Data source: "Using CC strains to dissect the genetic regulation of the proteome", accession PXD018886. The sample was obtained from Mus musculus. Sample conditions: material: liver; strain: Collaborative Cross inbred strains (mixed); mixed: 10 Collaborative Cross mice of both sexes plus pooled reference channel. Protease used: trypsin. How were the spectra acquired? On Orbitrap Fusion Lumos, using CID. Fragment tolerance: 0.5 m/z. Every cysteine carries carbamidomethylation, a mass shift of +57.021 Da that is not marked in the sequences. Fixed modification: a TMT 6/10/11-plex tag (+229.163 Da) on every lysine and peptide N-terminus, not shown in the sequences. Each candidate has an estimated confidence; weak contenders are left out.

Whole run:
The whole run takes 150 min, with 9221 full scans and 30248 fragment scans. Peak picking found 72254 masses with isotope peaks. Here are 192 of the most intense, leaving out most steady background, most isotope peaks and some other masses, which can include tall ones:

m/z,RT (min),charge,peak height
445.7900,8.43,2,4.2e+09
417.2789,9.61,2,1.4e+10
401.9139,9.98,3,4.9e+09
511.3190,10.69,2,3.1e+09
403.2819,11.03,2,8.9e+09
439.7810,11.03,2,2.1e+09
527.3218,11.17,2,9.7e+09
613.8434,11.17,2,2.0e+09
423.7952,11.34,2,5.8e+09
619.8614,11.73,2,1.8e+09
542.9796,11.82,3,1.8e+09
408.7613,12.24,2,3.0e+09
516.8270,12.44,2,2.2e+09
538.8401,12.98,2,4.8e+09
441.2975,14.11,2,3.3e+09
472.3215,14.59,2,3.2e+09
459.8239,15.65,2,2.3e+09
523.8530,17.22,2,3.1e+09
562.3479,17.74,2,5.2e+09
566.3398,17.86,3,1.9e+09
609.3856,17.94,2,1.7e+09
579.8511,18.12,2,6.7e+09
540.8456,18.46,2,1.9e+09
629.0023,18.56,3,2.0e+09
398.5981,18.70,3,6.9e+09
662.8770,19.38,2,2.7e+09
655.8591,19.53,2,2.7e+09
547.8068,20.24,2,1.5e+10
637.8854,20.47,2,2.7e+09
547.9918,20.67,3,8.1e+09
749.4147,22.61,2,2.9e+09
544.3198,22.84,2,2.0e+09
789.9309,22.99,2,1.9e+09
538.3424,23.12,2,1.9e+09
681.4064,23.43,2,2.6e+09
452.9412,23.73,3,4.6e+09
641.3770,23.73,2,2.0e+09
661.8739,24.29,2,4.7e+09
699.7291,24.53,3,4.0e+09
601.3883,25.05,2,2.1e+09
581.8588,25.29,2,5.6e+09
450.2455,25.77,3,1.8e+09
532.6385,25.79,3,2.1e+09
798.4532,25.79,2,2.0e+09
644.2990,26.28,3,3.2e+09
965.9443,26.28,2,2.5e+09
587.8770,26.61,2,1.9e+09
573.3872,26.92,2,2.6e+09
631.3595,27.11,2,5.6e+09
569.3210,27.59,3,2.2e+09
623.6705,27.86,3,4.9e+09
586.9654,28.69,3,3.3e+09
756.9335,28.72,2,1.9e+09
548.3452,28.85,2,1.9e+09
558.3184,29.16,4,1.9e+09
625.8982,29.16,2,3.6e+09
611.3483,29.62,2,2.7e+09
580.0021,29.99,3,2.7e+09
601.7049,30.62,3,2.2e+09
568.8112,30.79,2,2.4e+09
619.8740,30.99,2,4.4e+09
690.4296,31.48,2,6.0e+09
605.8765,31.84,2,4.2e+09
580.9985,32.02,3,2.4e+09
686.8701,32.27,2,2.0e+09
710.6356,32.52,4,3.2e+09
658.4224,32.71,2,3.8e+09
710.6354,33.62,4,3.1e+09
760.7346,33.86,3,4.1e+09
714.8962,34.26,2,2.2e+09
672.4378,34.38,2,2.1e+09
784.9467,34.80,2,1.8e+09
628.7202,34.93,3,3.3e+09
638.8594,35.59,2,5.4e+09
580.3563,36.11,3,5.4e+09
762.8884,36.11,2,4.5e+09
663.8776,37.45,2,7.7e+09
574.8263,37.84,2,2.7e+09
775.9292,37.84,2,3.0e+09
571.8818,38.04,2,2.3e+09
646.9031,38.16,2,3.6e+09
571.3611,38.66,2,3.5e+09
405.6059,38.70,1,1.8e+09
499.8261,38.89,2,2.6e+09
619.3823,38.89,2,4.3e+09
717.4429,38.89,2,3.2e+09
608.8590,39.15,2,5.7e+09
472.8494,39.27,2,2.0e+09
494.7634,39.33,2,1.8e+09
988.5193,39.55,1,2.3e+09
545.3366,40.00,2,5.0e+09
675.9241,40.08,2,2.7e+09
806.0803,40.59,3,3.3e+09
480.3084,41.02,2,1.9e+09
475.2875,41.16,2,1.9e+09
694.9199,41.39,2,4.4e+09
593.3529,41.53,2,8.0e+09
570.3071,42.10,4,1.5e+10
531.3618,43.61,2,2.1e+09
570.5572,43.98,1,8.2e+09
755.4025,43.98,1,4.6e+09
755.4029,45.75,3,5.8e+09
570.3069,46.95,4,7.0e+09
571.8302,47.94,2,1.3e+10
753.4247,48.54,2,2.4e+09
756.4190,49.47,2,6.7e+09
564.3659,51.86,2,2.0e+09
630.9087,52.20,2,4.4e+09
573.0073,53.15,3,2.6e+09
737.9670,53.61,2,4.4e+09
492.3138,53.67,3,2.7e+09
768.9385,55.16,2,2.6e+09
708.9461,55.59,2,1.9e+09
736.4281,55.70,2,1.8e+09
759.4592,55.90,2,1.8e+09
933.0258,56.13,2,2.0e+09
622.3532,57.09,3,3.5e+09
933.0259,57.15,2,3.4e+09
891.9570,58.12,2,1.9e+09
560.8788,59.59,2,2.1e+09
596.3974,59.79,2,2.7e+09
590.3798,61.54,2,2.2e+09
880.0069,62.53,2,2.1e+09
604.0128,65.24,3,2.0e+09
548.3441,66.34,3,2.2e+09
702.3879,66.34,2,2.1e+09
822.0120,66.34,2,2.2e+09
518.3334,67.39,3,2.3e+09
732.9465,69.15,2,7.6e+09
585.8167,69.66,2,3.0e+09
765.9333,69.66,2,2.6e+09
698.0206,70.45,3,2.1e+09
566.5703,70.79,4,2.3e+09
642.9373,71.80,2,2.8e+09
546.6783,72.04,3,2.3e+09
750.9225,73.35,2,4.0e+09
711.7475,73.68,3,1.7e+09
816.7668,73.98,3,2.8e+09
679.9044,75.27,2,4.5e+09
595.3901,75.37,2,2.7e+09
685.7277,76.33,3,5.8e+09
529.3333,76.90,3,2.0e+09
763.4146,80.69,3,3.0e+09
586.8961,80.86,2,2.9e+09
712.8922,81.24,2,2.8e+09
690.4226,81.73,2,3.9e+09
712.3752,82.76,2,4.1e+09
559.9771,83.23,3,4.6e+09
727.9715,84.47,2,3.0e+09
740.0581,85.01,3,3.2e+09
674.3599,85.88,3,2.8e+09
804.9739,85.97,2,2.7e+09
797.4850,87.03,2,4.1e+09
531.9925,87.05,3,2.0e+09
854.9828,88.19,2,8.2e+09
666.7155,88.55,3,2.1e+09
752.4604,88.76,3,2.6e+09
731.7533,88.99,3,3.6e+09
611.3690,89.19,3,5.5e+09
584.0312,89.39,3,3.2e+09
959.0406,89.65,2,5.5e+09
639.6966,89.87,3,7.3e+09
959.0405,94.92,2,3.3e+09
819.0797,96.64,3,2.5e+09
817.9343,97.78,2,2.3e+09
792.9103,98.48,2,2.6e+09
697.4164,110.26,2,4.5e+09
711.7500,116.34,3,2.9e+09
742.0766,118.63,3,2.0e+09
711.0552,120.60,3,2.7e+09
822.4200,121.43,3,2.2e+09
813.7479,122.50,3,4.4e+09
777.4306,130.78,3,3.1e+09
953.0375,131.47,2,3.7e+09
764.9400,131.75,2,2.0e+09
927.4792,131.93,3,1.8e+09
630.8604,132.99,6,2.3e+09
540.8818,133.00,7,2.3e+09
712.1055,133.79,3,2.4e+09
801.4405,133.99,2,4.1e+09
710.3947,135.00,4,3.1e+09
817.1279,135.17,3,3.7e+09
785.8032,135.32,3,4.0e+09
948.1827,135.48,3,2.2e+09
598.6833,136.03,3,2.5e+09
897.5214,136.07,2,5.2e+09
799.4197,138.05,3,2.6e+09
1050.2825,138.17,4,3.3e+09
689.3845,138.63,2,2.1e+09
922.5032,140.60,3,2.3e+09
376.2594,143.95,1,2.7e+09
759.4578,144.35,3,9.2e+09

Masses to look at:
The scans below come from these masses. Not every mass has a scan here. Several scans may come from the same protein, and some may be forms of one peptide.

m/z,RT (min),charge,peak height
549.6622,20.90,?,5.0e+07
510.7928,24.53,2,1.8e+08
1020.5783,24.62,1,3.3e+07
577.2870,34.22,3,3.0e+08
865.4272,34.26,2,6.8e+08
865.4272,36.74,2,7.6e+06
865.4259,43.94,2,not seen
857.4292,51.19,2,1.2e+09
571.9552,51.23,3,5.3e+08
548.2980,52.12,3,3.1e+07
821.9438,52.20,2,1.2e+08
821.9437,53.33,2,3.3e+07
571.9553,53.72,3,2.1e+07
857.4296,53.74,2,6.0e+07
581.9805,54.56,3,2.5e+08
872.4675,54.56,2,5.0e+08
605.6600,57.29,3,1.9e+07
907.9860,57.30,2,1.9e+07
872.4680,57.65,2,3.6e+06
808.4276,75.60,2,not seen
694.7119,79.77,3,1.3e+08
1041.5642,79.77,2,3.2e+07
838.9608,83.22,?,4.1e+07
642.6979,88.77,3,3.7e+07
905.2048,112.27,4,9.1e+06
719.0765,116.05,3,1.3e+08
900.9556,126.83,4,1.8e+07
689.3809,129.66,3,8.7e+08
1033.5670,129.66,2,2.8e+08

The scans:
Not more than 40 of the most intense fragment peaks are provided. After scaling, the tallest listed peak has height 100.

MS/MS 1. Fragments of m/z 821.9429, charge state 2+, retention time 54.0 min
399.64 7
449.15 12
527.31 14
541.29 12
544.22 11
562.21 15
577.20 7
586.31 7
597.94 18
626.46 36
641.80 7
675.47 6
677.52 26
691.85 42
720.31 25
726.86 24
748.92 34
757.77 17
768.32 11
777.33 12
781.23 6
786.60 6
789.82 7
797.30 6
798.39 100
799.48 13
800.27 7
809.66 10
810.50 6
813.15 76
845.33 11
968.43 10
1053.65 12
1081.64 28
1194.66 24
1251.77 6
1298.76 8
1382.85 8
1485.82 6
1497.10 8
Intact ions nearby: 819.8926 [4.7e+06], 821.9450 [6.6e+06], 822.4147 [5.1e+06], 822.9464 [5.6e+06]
Candidate: AERPDGLILGMGGQ
Match confidence: 99%
Other possibilities: none in contention
Assignments:
y5: 449.15
y6: 562.21
y7: 675.47
y9: 845.33
b3: 586.31
b5: 798.39
b7: 968.43
b8: 1081.64
b8^2: 541.29
b9: 1194.66
b9^2: 597.94
b10: 1251.77
b10^2: 626.46
b11: 1382.85
b11^2: 691.85
b12^2: 720.31
b13^2: 748.92
y6-H2O: 544.22
b5-NH3: 781.23
a8: 1053.65
parent-H2O^2: 813.15
b5 iso1: 799.48

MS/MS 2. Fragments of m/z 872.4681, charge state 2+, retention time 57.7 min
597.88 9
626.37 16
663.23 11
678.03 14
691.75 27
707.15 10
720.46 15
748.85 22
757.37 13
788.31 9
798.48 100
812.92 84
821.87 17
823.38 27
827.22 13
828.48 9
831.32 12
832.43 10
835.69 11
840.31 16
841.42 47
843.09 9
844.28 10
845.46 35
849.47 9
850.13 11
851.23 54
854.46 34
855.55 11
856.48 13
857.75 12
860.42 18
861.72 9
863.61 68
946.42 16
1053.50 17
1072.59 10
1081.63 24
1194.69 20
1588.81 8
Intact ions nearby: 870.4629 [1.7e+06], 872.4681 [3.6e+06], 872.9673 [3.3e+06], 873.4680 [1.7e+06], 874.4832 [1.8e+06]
Relative to scan 1, the neutral mass is about 101.05 Da heavier. Recurring here: that scan's b5, b8, b9, b9^2, b10^2 and b12^2. Shifted by that mass: scan 1's y6 to 663.23 (y7 here), y9 to 946.42 (y10 here).
Candidate: AERPDGLILGMGGQT
Match confidence: 99%
Other possibilities: none in contention
Assignments:
y7: 663.23
y10: 946.42
b5: 798.48
b8: 1081.63
b9: 1194.69
b9^2: 597.88
b10^2: 626.37
b12^2: 720.46
b14^2: 812.92
parent-H2O^2: 863.61

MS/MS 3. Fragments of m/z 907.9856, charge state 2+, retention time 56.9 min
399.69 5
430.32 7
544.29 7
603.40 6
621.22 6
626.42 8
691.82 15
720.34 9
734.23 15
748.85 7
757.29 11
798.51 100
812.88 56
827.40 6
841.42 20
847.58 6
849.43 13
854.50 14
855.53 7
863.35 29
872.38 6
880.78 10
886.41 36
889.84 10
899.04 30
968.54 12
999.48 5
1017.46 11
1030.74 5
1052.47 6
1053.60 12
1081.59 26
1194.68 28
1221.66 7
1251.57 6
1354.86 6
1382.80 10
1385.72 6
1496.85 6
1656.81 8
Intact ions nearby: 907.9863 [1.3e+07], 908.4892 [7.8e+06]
Compared with scan 2, this peptide measures about 71.03 Da heavier. Shared peaks include that scan's b5, b8, b9, b10^2, b12^2 and b14^2. Moved by the same mass: scan 2's y7 to 734.23 (y8 here), y10 to 1017.46 (y11 here).
Candidate: AERPDGLILGMGGQTA
Match confidence: 99%
Other possibilities: none in contention
Assignments:
y7: 621.22
y8: 734.23
y9: 847.58
y11: 1017.46
y14: 1385.72
b2: 430.32
b5: 798.51
b7: 968.54
b8: 1081.59
b9: 1194.68
b10: 1251.57
b10^2: 626.42
b11: 1382.80
b11^2: 691.82
b12^2: 720.34
b13: 1496.85
b14^2: 812.88
b15^2: 863.35
y7-H2O: 603.40
y11-H2O: 999.48
a6: 827.40
a8: 1053.60
a11: 1354.86
parent-H2O^2: 899.04

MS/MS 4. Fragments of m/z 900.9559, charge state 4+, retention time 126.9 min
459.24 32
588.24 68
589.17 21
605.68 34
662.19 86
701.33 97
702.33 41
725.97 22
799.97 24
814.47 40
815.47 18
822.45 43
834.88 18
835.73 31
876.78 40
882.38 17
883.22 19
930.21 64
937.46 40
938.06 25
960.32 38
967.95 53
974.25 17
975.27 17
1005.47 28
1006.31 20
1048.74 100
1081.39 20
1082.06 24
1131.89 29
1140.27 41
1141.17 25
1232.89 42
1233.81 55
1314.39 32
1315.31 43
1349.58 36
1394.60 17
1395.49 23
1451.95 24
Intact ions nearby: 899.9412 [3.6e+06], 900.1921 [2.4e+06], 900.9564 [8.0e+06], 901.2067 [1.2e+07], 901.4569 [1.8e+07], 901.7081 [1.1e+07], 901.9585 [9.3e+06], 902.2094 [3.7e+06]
Candidate: HLGIVGECNIQFALHPTSMEYCIIEVNAR
Match confidence: 90%
Other possibilities: none in contention
Assignments:
y4: 459.24
y5: 588.24
y6: 701.33
y7: 814.47
y8: 974.25
y19^2: 1140.27
b9^2: 605.68
b10^2: 662.19
b11^2: 725.97
b13^2: 834.88
b15^2: 960.32
b20^2: 1232.89
b20^3: 822.45
b21^2: 1314.39
b21^3: 876.78
b22^2: 1394.60
b24^3: 1005.47
b26^3: 1081.39
b14-H2O^2: 882.38
y5 iso1: 589.17
y6 iso1: 702.33
y7 iso1: 815.47

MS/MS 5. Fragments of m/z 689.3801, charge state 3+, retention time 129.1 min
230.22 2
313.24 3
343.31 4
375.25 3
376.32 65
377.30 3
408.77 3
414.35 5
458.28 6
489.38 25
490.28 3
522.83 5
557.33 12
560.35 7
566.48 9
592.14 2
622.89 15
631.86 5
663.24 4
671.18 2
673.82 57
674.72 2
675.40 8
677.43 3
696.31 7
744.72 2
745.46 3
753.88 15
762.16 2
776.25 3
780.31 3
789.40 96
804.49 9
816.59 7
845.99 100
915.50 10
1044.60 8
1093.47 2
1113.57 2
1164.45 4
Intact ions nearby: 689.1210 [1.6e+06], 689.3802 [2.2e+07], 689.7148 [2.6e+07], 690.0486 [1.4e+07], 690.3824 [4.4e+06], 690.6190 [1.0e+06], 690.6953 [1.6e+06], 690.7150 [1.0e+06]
Candidate: IAPSFAVESMEDALK
Match confidence: 99%
Other possibilities: none in contention
Assignments:
y1: 376.32
y2: 489.38
y3: 560.35
y4: 675.40
y5: 804.49
b1: 343.31
b2: 414.35
b5: 745.46
b6: 816.59
b7: 915.50
b7^2: 458.28
b8: 1044.60
b8^2: 522.83
b9^2: 566.48
b10^2: 631.86
b11^2: 696.31
b12^2: 753.88
b13^2: 789.40
b14^2: 845.99
b9-H2O: 1113.57
b9-H2O^2: 557.33
b10-H2O^2: 622.89
y1 iso1: 377.30
y2 iso1: 490.28

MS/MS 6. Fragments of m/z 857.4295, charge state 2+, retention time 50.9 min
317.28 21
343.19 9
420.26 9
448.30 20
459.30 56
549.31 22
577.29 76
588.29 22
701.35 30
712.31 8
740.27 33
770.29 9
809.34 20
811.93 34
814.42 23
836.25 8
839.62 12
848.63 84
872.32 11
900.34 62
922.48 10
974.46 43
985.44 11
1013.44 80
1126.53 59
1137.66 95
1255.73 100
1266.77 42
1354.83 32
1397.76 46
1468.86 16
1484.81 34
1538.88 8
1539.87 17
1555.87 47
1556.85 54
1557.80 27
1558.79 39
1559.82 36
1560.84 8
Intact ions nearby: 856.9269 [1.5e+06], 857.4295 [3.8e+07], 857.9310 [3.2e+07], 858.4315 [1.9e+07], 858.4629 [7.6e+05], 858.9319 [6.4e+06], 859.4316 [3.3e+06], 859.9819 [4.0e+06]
Against scan 4, this peptide measures about 1886.95 Da lighter. Recurring here: scan 4's y4, y5, y6, y7 and y8.
Candidate: SMEYCIIEVNAR
Match confidence: 99%
Other possibilities: none in contention
Assignments:
y4: 459.30
y5: 588.29
y6: 701.35
y7: 814.42
y8: 974.46
y9: 1137.66
y10: 1266.77
y11: 1397.76
b1: 317.28
b2: 448.30
b3: 577.29
b4: 740.27
b5: 900.34
b6: 1013.44
b7: 1126.53
b10: 1468.86
b11: 1539.87
y3-NH3: 343.19
a2: 420.26
a3: 549.31
a4: 712.31
a5: 872.32
a6: 985.44
parent-H2O^2: 848.63

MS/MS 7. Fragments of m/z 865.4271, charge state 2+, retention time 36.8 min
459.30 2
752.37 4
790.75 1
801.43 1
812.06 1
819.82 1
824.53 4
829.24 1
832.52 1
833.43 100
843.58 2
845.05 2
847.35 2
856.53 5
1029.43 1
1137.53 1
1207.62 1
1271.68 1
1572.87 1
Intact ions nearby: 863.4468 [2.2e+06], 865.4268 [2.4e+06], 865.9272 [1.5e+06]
Candidate: SM[Oxidation]EYCIIEVNAR
Match confidence: 80%
Other possibilities: none in contention
Assignments:
y4: 459.30
b6: 1029.43
b8: 1271.68
parent-H2O^2: 856.53

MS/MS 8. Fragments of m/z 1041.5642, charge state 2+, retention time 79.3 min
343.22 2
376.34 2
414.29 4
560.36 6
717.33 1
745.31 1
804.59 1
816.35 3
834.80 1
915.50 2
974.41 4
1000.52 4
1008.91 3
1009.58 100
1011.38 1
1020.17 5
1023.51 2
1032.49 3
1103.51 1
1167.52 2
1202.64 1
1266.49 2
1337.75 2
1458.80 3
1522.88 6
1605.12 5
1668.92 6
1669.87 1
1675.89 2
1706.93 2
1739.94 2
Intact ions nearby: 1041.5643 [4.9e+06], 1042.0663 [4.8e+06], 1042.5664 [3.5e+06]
Against scan 5, this peptide measures about 16.00 Da heavier. Shared peaks include that scan's b1, b2, b6, b7, y1, y3 and y5.
Candidate: IAPSFAVESM[Oxidation]EDALK
Match confidence: 99%
Other possibilities: none in contention
Assignments:
y1: 376.34
y3: 560.36
y5: 804.59
y13: 1668.92
y14: 1739.94
b1: 343.22
b2: 414.29
b6: 816.35
b7: 915.50
b12: 1522.88
b14: 1706.93
parent-H2O^2: 1032.49
y13 iso1: 1669.87

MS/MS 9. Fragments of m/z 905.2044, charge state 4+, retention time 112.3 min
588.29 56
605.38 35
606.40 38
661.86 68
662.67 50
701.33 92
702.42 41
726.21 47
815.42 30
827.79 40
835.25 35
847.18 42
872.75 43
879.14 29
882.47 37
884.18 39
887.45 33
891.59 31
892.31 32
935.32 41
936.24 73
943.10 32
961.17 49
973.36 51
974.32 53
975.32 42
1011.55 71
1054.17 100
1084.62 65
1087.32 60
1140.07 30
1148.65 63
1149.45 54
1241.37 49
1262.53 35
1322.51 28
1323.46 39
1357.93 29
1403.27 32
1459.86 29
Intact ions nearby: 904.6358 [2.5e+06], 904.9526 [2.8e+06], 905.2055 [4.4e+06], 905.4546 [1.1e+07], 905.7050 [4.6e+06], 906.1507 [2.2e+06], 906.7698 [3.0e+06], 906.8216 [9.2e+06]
Candidate: HLGIVGECNIQFALHPTSM[Oxidation]EYCIIEVNAR isolated at M+1
Match confidence: 85%
Other possibilities: none in contention
Assignments:
y5: 588.29
y6: 701.33
y8: 974.32
b9^2: 605.38
b10^2: 661.86
b14^2: 891.59
b7 or b22^3: 935.32
b10 or b21^2: 1322.51
y6 iso1: 702.42
y8 iso1: 975.32

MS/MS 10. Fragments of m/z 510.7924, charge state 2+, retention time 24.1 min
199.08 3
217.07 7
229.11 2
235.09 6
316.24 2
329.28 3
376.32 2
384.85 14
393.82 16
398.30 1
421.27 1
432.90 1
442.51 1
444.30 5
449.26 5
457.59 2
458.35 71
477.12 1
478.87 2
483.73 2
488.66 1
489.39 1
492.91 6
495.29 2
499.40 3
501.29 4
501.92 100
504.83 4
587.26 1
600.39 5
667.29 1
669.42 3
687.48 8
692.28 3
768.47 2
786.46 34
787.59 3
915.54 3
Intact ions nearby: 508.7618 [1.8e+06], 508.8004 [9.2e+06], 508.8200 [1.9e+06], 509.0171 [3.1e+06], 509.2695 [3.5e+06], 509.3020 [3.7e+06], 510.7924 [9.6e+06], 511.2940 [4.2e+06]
Candidate: VLGTSVES
Match confidence: 99%
Other possibilities: none in contention
Assignments:
y2: 235.09
y7: 692.28
b1: 329.28
b3: 499.40
b4: 600.39
b5: 687.48
b6: 786.46
b7: 915.54
y2-H2O: 217.07
b5-H2O: 669.42
b6-H2O: 768.47
parent-H2O^2: 501.92
b6 iso1: 787.59

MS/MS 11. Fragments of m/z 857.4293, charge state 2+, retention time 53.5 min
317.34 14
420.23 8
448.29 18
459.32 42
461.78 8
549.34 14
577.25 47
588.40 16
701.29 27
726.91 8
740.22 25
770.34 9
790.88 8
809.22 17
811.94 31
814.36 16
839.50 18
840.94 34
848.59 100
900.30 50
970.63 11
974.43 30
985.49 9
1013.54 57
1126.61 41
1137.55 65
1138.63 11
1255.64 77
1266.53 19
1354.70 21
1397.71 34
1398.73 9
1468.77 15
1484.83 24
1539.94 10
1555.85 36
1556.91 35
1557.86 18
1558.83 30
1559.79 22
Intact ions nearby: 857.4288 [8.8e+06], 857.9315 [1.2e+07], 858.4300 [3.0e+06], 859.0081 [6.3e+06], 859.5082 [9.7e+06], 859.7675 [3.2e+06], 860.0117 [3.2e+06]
The same precursor as scan 6, but 3 min later. Shared peaks include that scan's y4, y5, y6, y7, y8, y9, y10 and y11.
Candidate: SMEYCIIEVNAR
Match confidence: 99%
Other possibilities: none in contention
Assignments:
y4: 459.32
y5: 588.40
y6: 701.29
y7: 814.36
y8: 974.43
y9: 1137.55
y10: 1266.53
y11: 1397.71
b1: 317.34
b2: 448.29
b3: 577.25
b4: 740.22
b5: 900.30
b6: 1013.54
b7: 1126.61
b8: 1255.64
b9: 1354.70
b10: 1468.77
b11: 1539.94
a2: 420.23
a3: 549.34
a6: 985.49
parent-H2O^2: 848.59
y9 iso1: 1138.63
y11 iso1: 1398.73

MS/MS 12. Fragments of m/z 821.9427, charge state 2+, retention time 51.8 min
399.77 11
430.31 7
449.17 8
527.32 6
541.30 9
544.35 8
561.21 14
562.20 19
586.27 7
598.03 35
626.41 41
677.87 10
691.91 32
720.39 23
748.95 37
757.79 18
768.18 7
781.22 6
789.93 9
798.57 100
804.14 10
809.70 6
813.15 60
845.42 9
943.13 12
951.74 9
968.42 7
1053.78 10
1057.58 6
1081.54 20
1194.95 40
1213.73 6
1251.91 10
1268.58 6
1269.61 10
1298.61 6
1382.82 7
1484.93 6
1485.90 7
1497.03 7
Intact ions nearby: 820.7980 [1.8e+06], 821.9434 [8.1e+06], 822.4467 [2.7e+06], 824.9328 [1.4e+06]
Same precursor as scan 1, but 2 min earlier. Shared peaks include that scan's b10^2, b11, b11^2, b12^2, b13^2, y5, y6 and y9.
Candidate: AERPDGLILGMGGQ
Match confidence: 99%
Other possibilities: none in contention
Assignments:
y5: 449.17
y6: 562.20
y9: 845.42
y11: 1057.58
y12: 1213.73
b2: 430.31
b3: 586.27
b5: 798.57
b7: 968.42
b8: 1081.54
b8^2: 541.30
b9: 1194.95
b9^2: 598.03
b10: 1251.91
b10^2: 626.41
b11: 1382.82
b11^2: 691.91
b12^2: 720.39
b13: 1497.03
b13^2: 748.95
y6-H2O: 544.35
b5-NH3: 781.22
parent-H2O^2: 813.15

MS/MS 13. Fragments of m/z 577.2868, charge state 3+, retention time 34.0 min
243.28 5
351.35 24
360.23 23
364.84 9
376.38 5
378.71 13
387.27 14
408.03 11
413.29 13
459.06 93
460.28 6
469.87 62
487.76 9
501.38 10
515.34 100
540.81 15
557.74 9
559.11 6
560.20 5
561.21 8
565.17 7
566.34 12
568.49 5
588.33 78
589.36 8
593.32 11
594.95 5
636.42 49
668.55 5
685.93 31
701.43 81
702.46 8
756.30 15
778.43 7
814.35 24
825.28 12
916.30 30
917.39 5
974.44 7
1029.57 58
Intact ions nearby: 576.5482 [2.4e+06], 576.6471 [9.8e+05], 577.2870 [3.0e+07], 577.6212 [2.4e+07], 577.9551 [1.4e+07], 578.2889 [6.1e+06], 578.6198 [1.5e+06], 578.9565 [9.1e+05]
Compared with scan 6, the neutral mass is about 15.99 Da heavier. Shared peaks include scan 6's y4, y5, y6, y7 and y8. Shifted by that mass: that scan's b3 to 593.32, b4 to 756.30, b5 to 916.30, b6 to 1029.57.
Candidate: SM[Oxidation]EYCIIEVNAR
Match confidence: 99%
Other possibilities: none in contention
Assignments:
y3: 360.23
y4: 459.06
y5: 588.33
y6: 701.43
y6^2: 351.35
y7: 814.35
y7^2: 408.03
y8: 974.44
y8^2: 487.76
b3: 593.32
b4: 756.30
b4^2: 378.71
b5: 916.30
b6: 1029.57
b6^2: 515.34
b8^2: 636.42
b9^2: 685.93
b11^2: 778.43
a3: 565.17
y5 iso1: 589.36
y6 iso1: 702.46
b5 iso1: 917.39

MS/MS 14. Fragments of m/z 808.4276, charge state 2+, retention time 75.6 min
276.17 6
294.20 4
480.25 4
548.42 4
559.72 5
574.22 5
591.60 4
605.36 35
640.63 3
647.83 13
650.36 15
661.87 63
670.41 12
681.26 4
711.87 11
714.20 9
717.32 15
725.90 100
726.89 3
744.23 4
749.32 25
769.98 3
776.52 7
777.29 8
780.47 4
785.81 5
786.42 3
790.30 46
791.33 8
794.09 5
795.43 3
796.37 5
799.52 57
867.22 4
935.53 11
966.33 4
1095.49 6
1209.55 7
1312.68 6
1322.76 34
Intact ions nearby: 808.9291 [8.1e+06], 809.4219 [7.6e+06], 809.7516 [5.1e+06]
Against scan 4, the neutral mass is about 1984.95 Da lighter. The peaks in common include that scan's b9^2, b10^2 and b11^2.
Candidate: HLGIVGECNIQF
Match confidence: 99%
Other possibilities: none in contention
Assignments:
y2: 294.20
y5: 681.26
y7: 867.22
y8: 966.33
b2: 480.25
b4: 650.36
b5: 749.32
b7: 935.53
b8: 1095.49
b9: 1209.55
b9^2: 605.36
b10: 1322.76
b10^2: 661.87
b11^2: 725.90
y2-H2O: 276.17
b11-NH3^2 or b11-H2O^2: 717.32
parent-H2O^2: 799.52

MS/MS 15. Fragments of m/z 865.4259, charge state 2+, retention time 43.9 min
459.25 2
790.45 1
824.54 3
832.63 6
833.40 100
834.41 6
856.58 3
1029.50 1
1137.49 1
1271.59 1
Relative to scan 11, the neutral mass is about 15.99 Da heavier. Recurring here: that scan's y4. Shifted by that mass: that scan's b6 to 1029.50, b8 to 1271.59.
Candidate: SM[Oxidation]EYCIIEVNAR
Match confidence: 90%
Other possibilities: none in contention
Assignments:
y4: 459.25
b6: 1029.50
b8: 1271.59
parent-H2O^2: 856.58

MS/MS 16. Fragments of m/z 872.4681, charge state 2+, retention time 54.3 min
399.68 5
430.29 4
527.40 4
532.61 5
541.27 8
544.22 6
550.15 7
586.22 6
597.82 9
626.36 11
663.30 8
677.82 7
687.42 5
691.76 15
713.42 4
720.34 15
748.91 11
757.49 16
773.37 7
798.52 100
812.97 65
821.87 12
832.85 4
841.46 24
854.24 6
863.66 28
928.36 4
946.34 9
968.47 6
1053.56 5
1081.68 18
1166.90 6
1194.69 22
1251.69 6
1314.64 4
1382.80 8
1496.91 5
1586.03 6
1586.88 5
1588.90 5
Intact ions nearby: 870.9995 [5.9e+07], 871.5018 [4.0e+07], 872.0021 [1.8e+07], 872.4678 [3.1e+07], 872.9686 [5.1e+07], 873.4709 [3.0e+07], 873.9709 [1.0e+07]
Same precursor as scan 2, but 3 min earlier. Shared peaks include scan 2's b8, b9, b9^2, b10^2, b12^2, b14^2, y7 and y10.
Candidate: AERPDGLILGMGGQT
Match confidence: 99%
Other possibilities: none in contention
Assignments:
y6: 550.15
y7: 663.30
y10: 946.34
y13: 1314.64
b2: 430.29
b3: 586.22
b5: 798.52
b7: 968.47
b8: 1081.68
b8^2: 541.27
b9: 1194.69
b9^2: 597.82
b10: 1251.69
b10^2: 626.36
b11: 1382.80
b11^2: 691.76
b12^2: 720.34
b13: 1496.91
b13^2: 748.91
b14^2: 812.97
y10-H2O: 928.36
y14-H2O^2: 713.42
a8: 1053.56
parent-H2O^2: 863.66

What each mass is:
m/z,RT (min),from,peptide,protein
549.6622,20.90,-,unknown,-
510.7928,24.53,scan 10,VLGTSVES,Cps1
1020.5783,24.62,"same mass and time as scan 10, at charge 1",VLGTSVES,Cps1
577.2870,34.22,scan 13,SM[Oxidation]EYCIIEVNAR,Cps1
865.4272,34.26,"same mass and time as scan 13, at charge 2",SM[Oxidation]EYCIIEVNAR,Cps1
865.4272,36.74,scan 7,SM[Oxidation]EYCIIEVNAR (uncertain),"Cps1, if the peptide is right"
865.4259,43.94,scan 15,SM[Oxidation]EYCIIEVNAR,Cps1
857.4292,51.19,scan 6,SMEYCIIEVNAR,Cps1
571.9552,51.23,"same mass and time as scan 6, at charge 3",SMEYCIIEVNAR,Cps1
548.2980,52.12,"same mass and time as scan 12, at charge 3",AERPDGLILGMGGQ,Cps1
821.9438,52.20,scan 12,AERPDGLILGMGGQ,Cps1
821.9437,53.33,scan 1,AERPDGLILGMGGQ,Cps1
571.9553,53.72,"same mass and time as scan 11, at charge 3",SMEYCIIEVNAR,Cps1
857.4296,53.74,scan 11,SMEYCIIEVNAR,Cps1
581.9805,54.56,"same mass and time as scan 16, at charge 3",AERPDGLILGMGGQT,Cps1
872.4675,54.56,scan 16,AERPDGLILGMGGQT,Cps1
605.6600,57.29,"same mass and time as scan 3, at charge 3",AERPDGLILGMGGQTA,Cps1
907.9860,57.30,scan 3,AERPDGLILGMGGQTA,Cps1
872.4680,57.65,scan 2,AERPDGLILGMGGQT,Cps1
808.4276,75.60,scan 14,HLGIVGECNIQF,Cps1
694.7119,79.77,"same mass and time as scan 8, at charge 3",IAPSFAVESM[Oxidation]EDALK,Cps1
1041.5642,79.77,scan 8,IAPSFAVESM[Oxidation]EDALK,Cps1
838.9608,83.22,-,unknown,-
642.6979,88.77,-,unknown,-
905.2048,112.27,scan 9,HLGIVGECNIQFALHPTSM[Oxidation]EYCIIEVNAR isolated at M+1,Cps1
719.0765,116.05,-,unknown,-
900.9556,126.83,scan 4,HLGIVGECNIQFALHPTSMEYCIIEVNAR,Cps1
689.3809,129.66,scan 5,IAPSFAVESMEDALK,Cps1
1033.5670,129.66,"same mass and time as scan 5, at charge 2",IAPSFAVESMEDALK,Cps1

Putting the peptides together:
- Scans 1, 2, 3, 4, 5, 6, 8, 9, 10, 11, 12, 13, 14, 15 and 16: 8 peptides of Carbamoyl-phosphate synthase [ammonia], mitochondrial (Cps1, Q8C196). These scans cover residues 498-513, 533-540, 561-575 and 690-718 of its 1500 residues. Scan 7 may belong here too.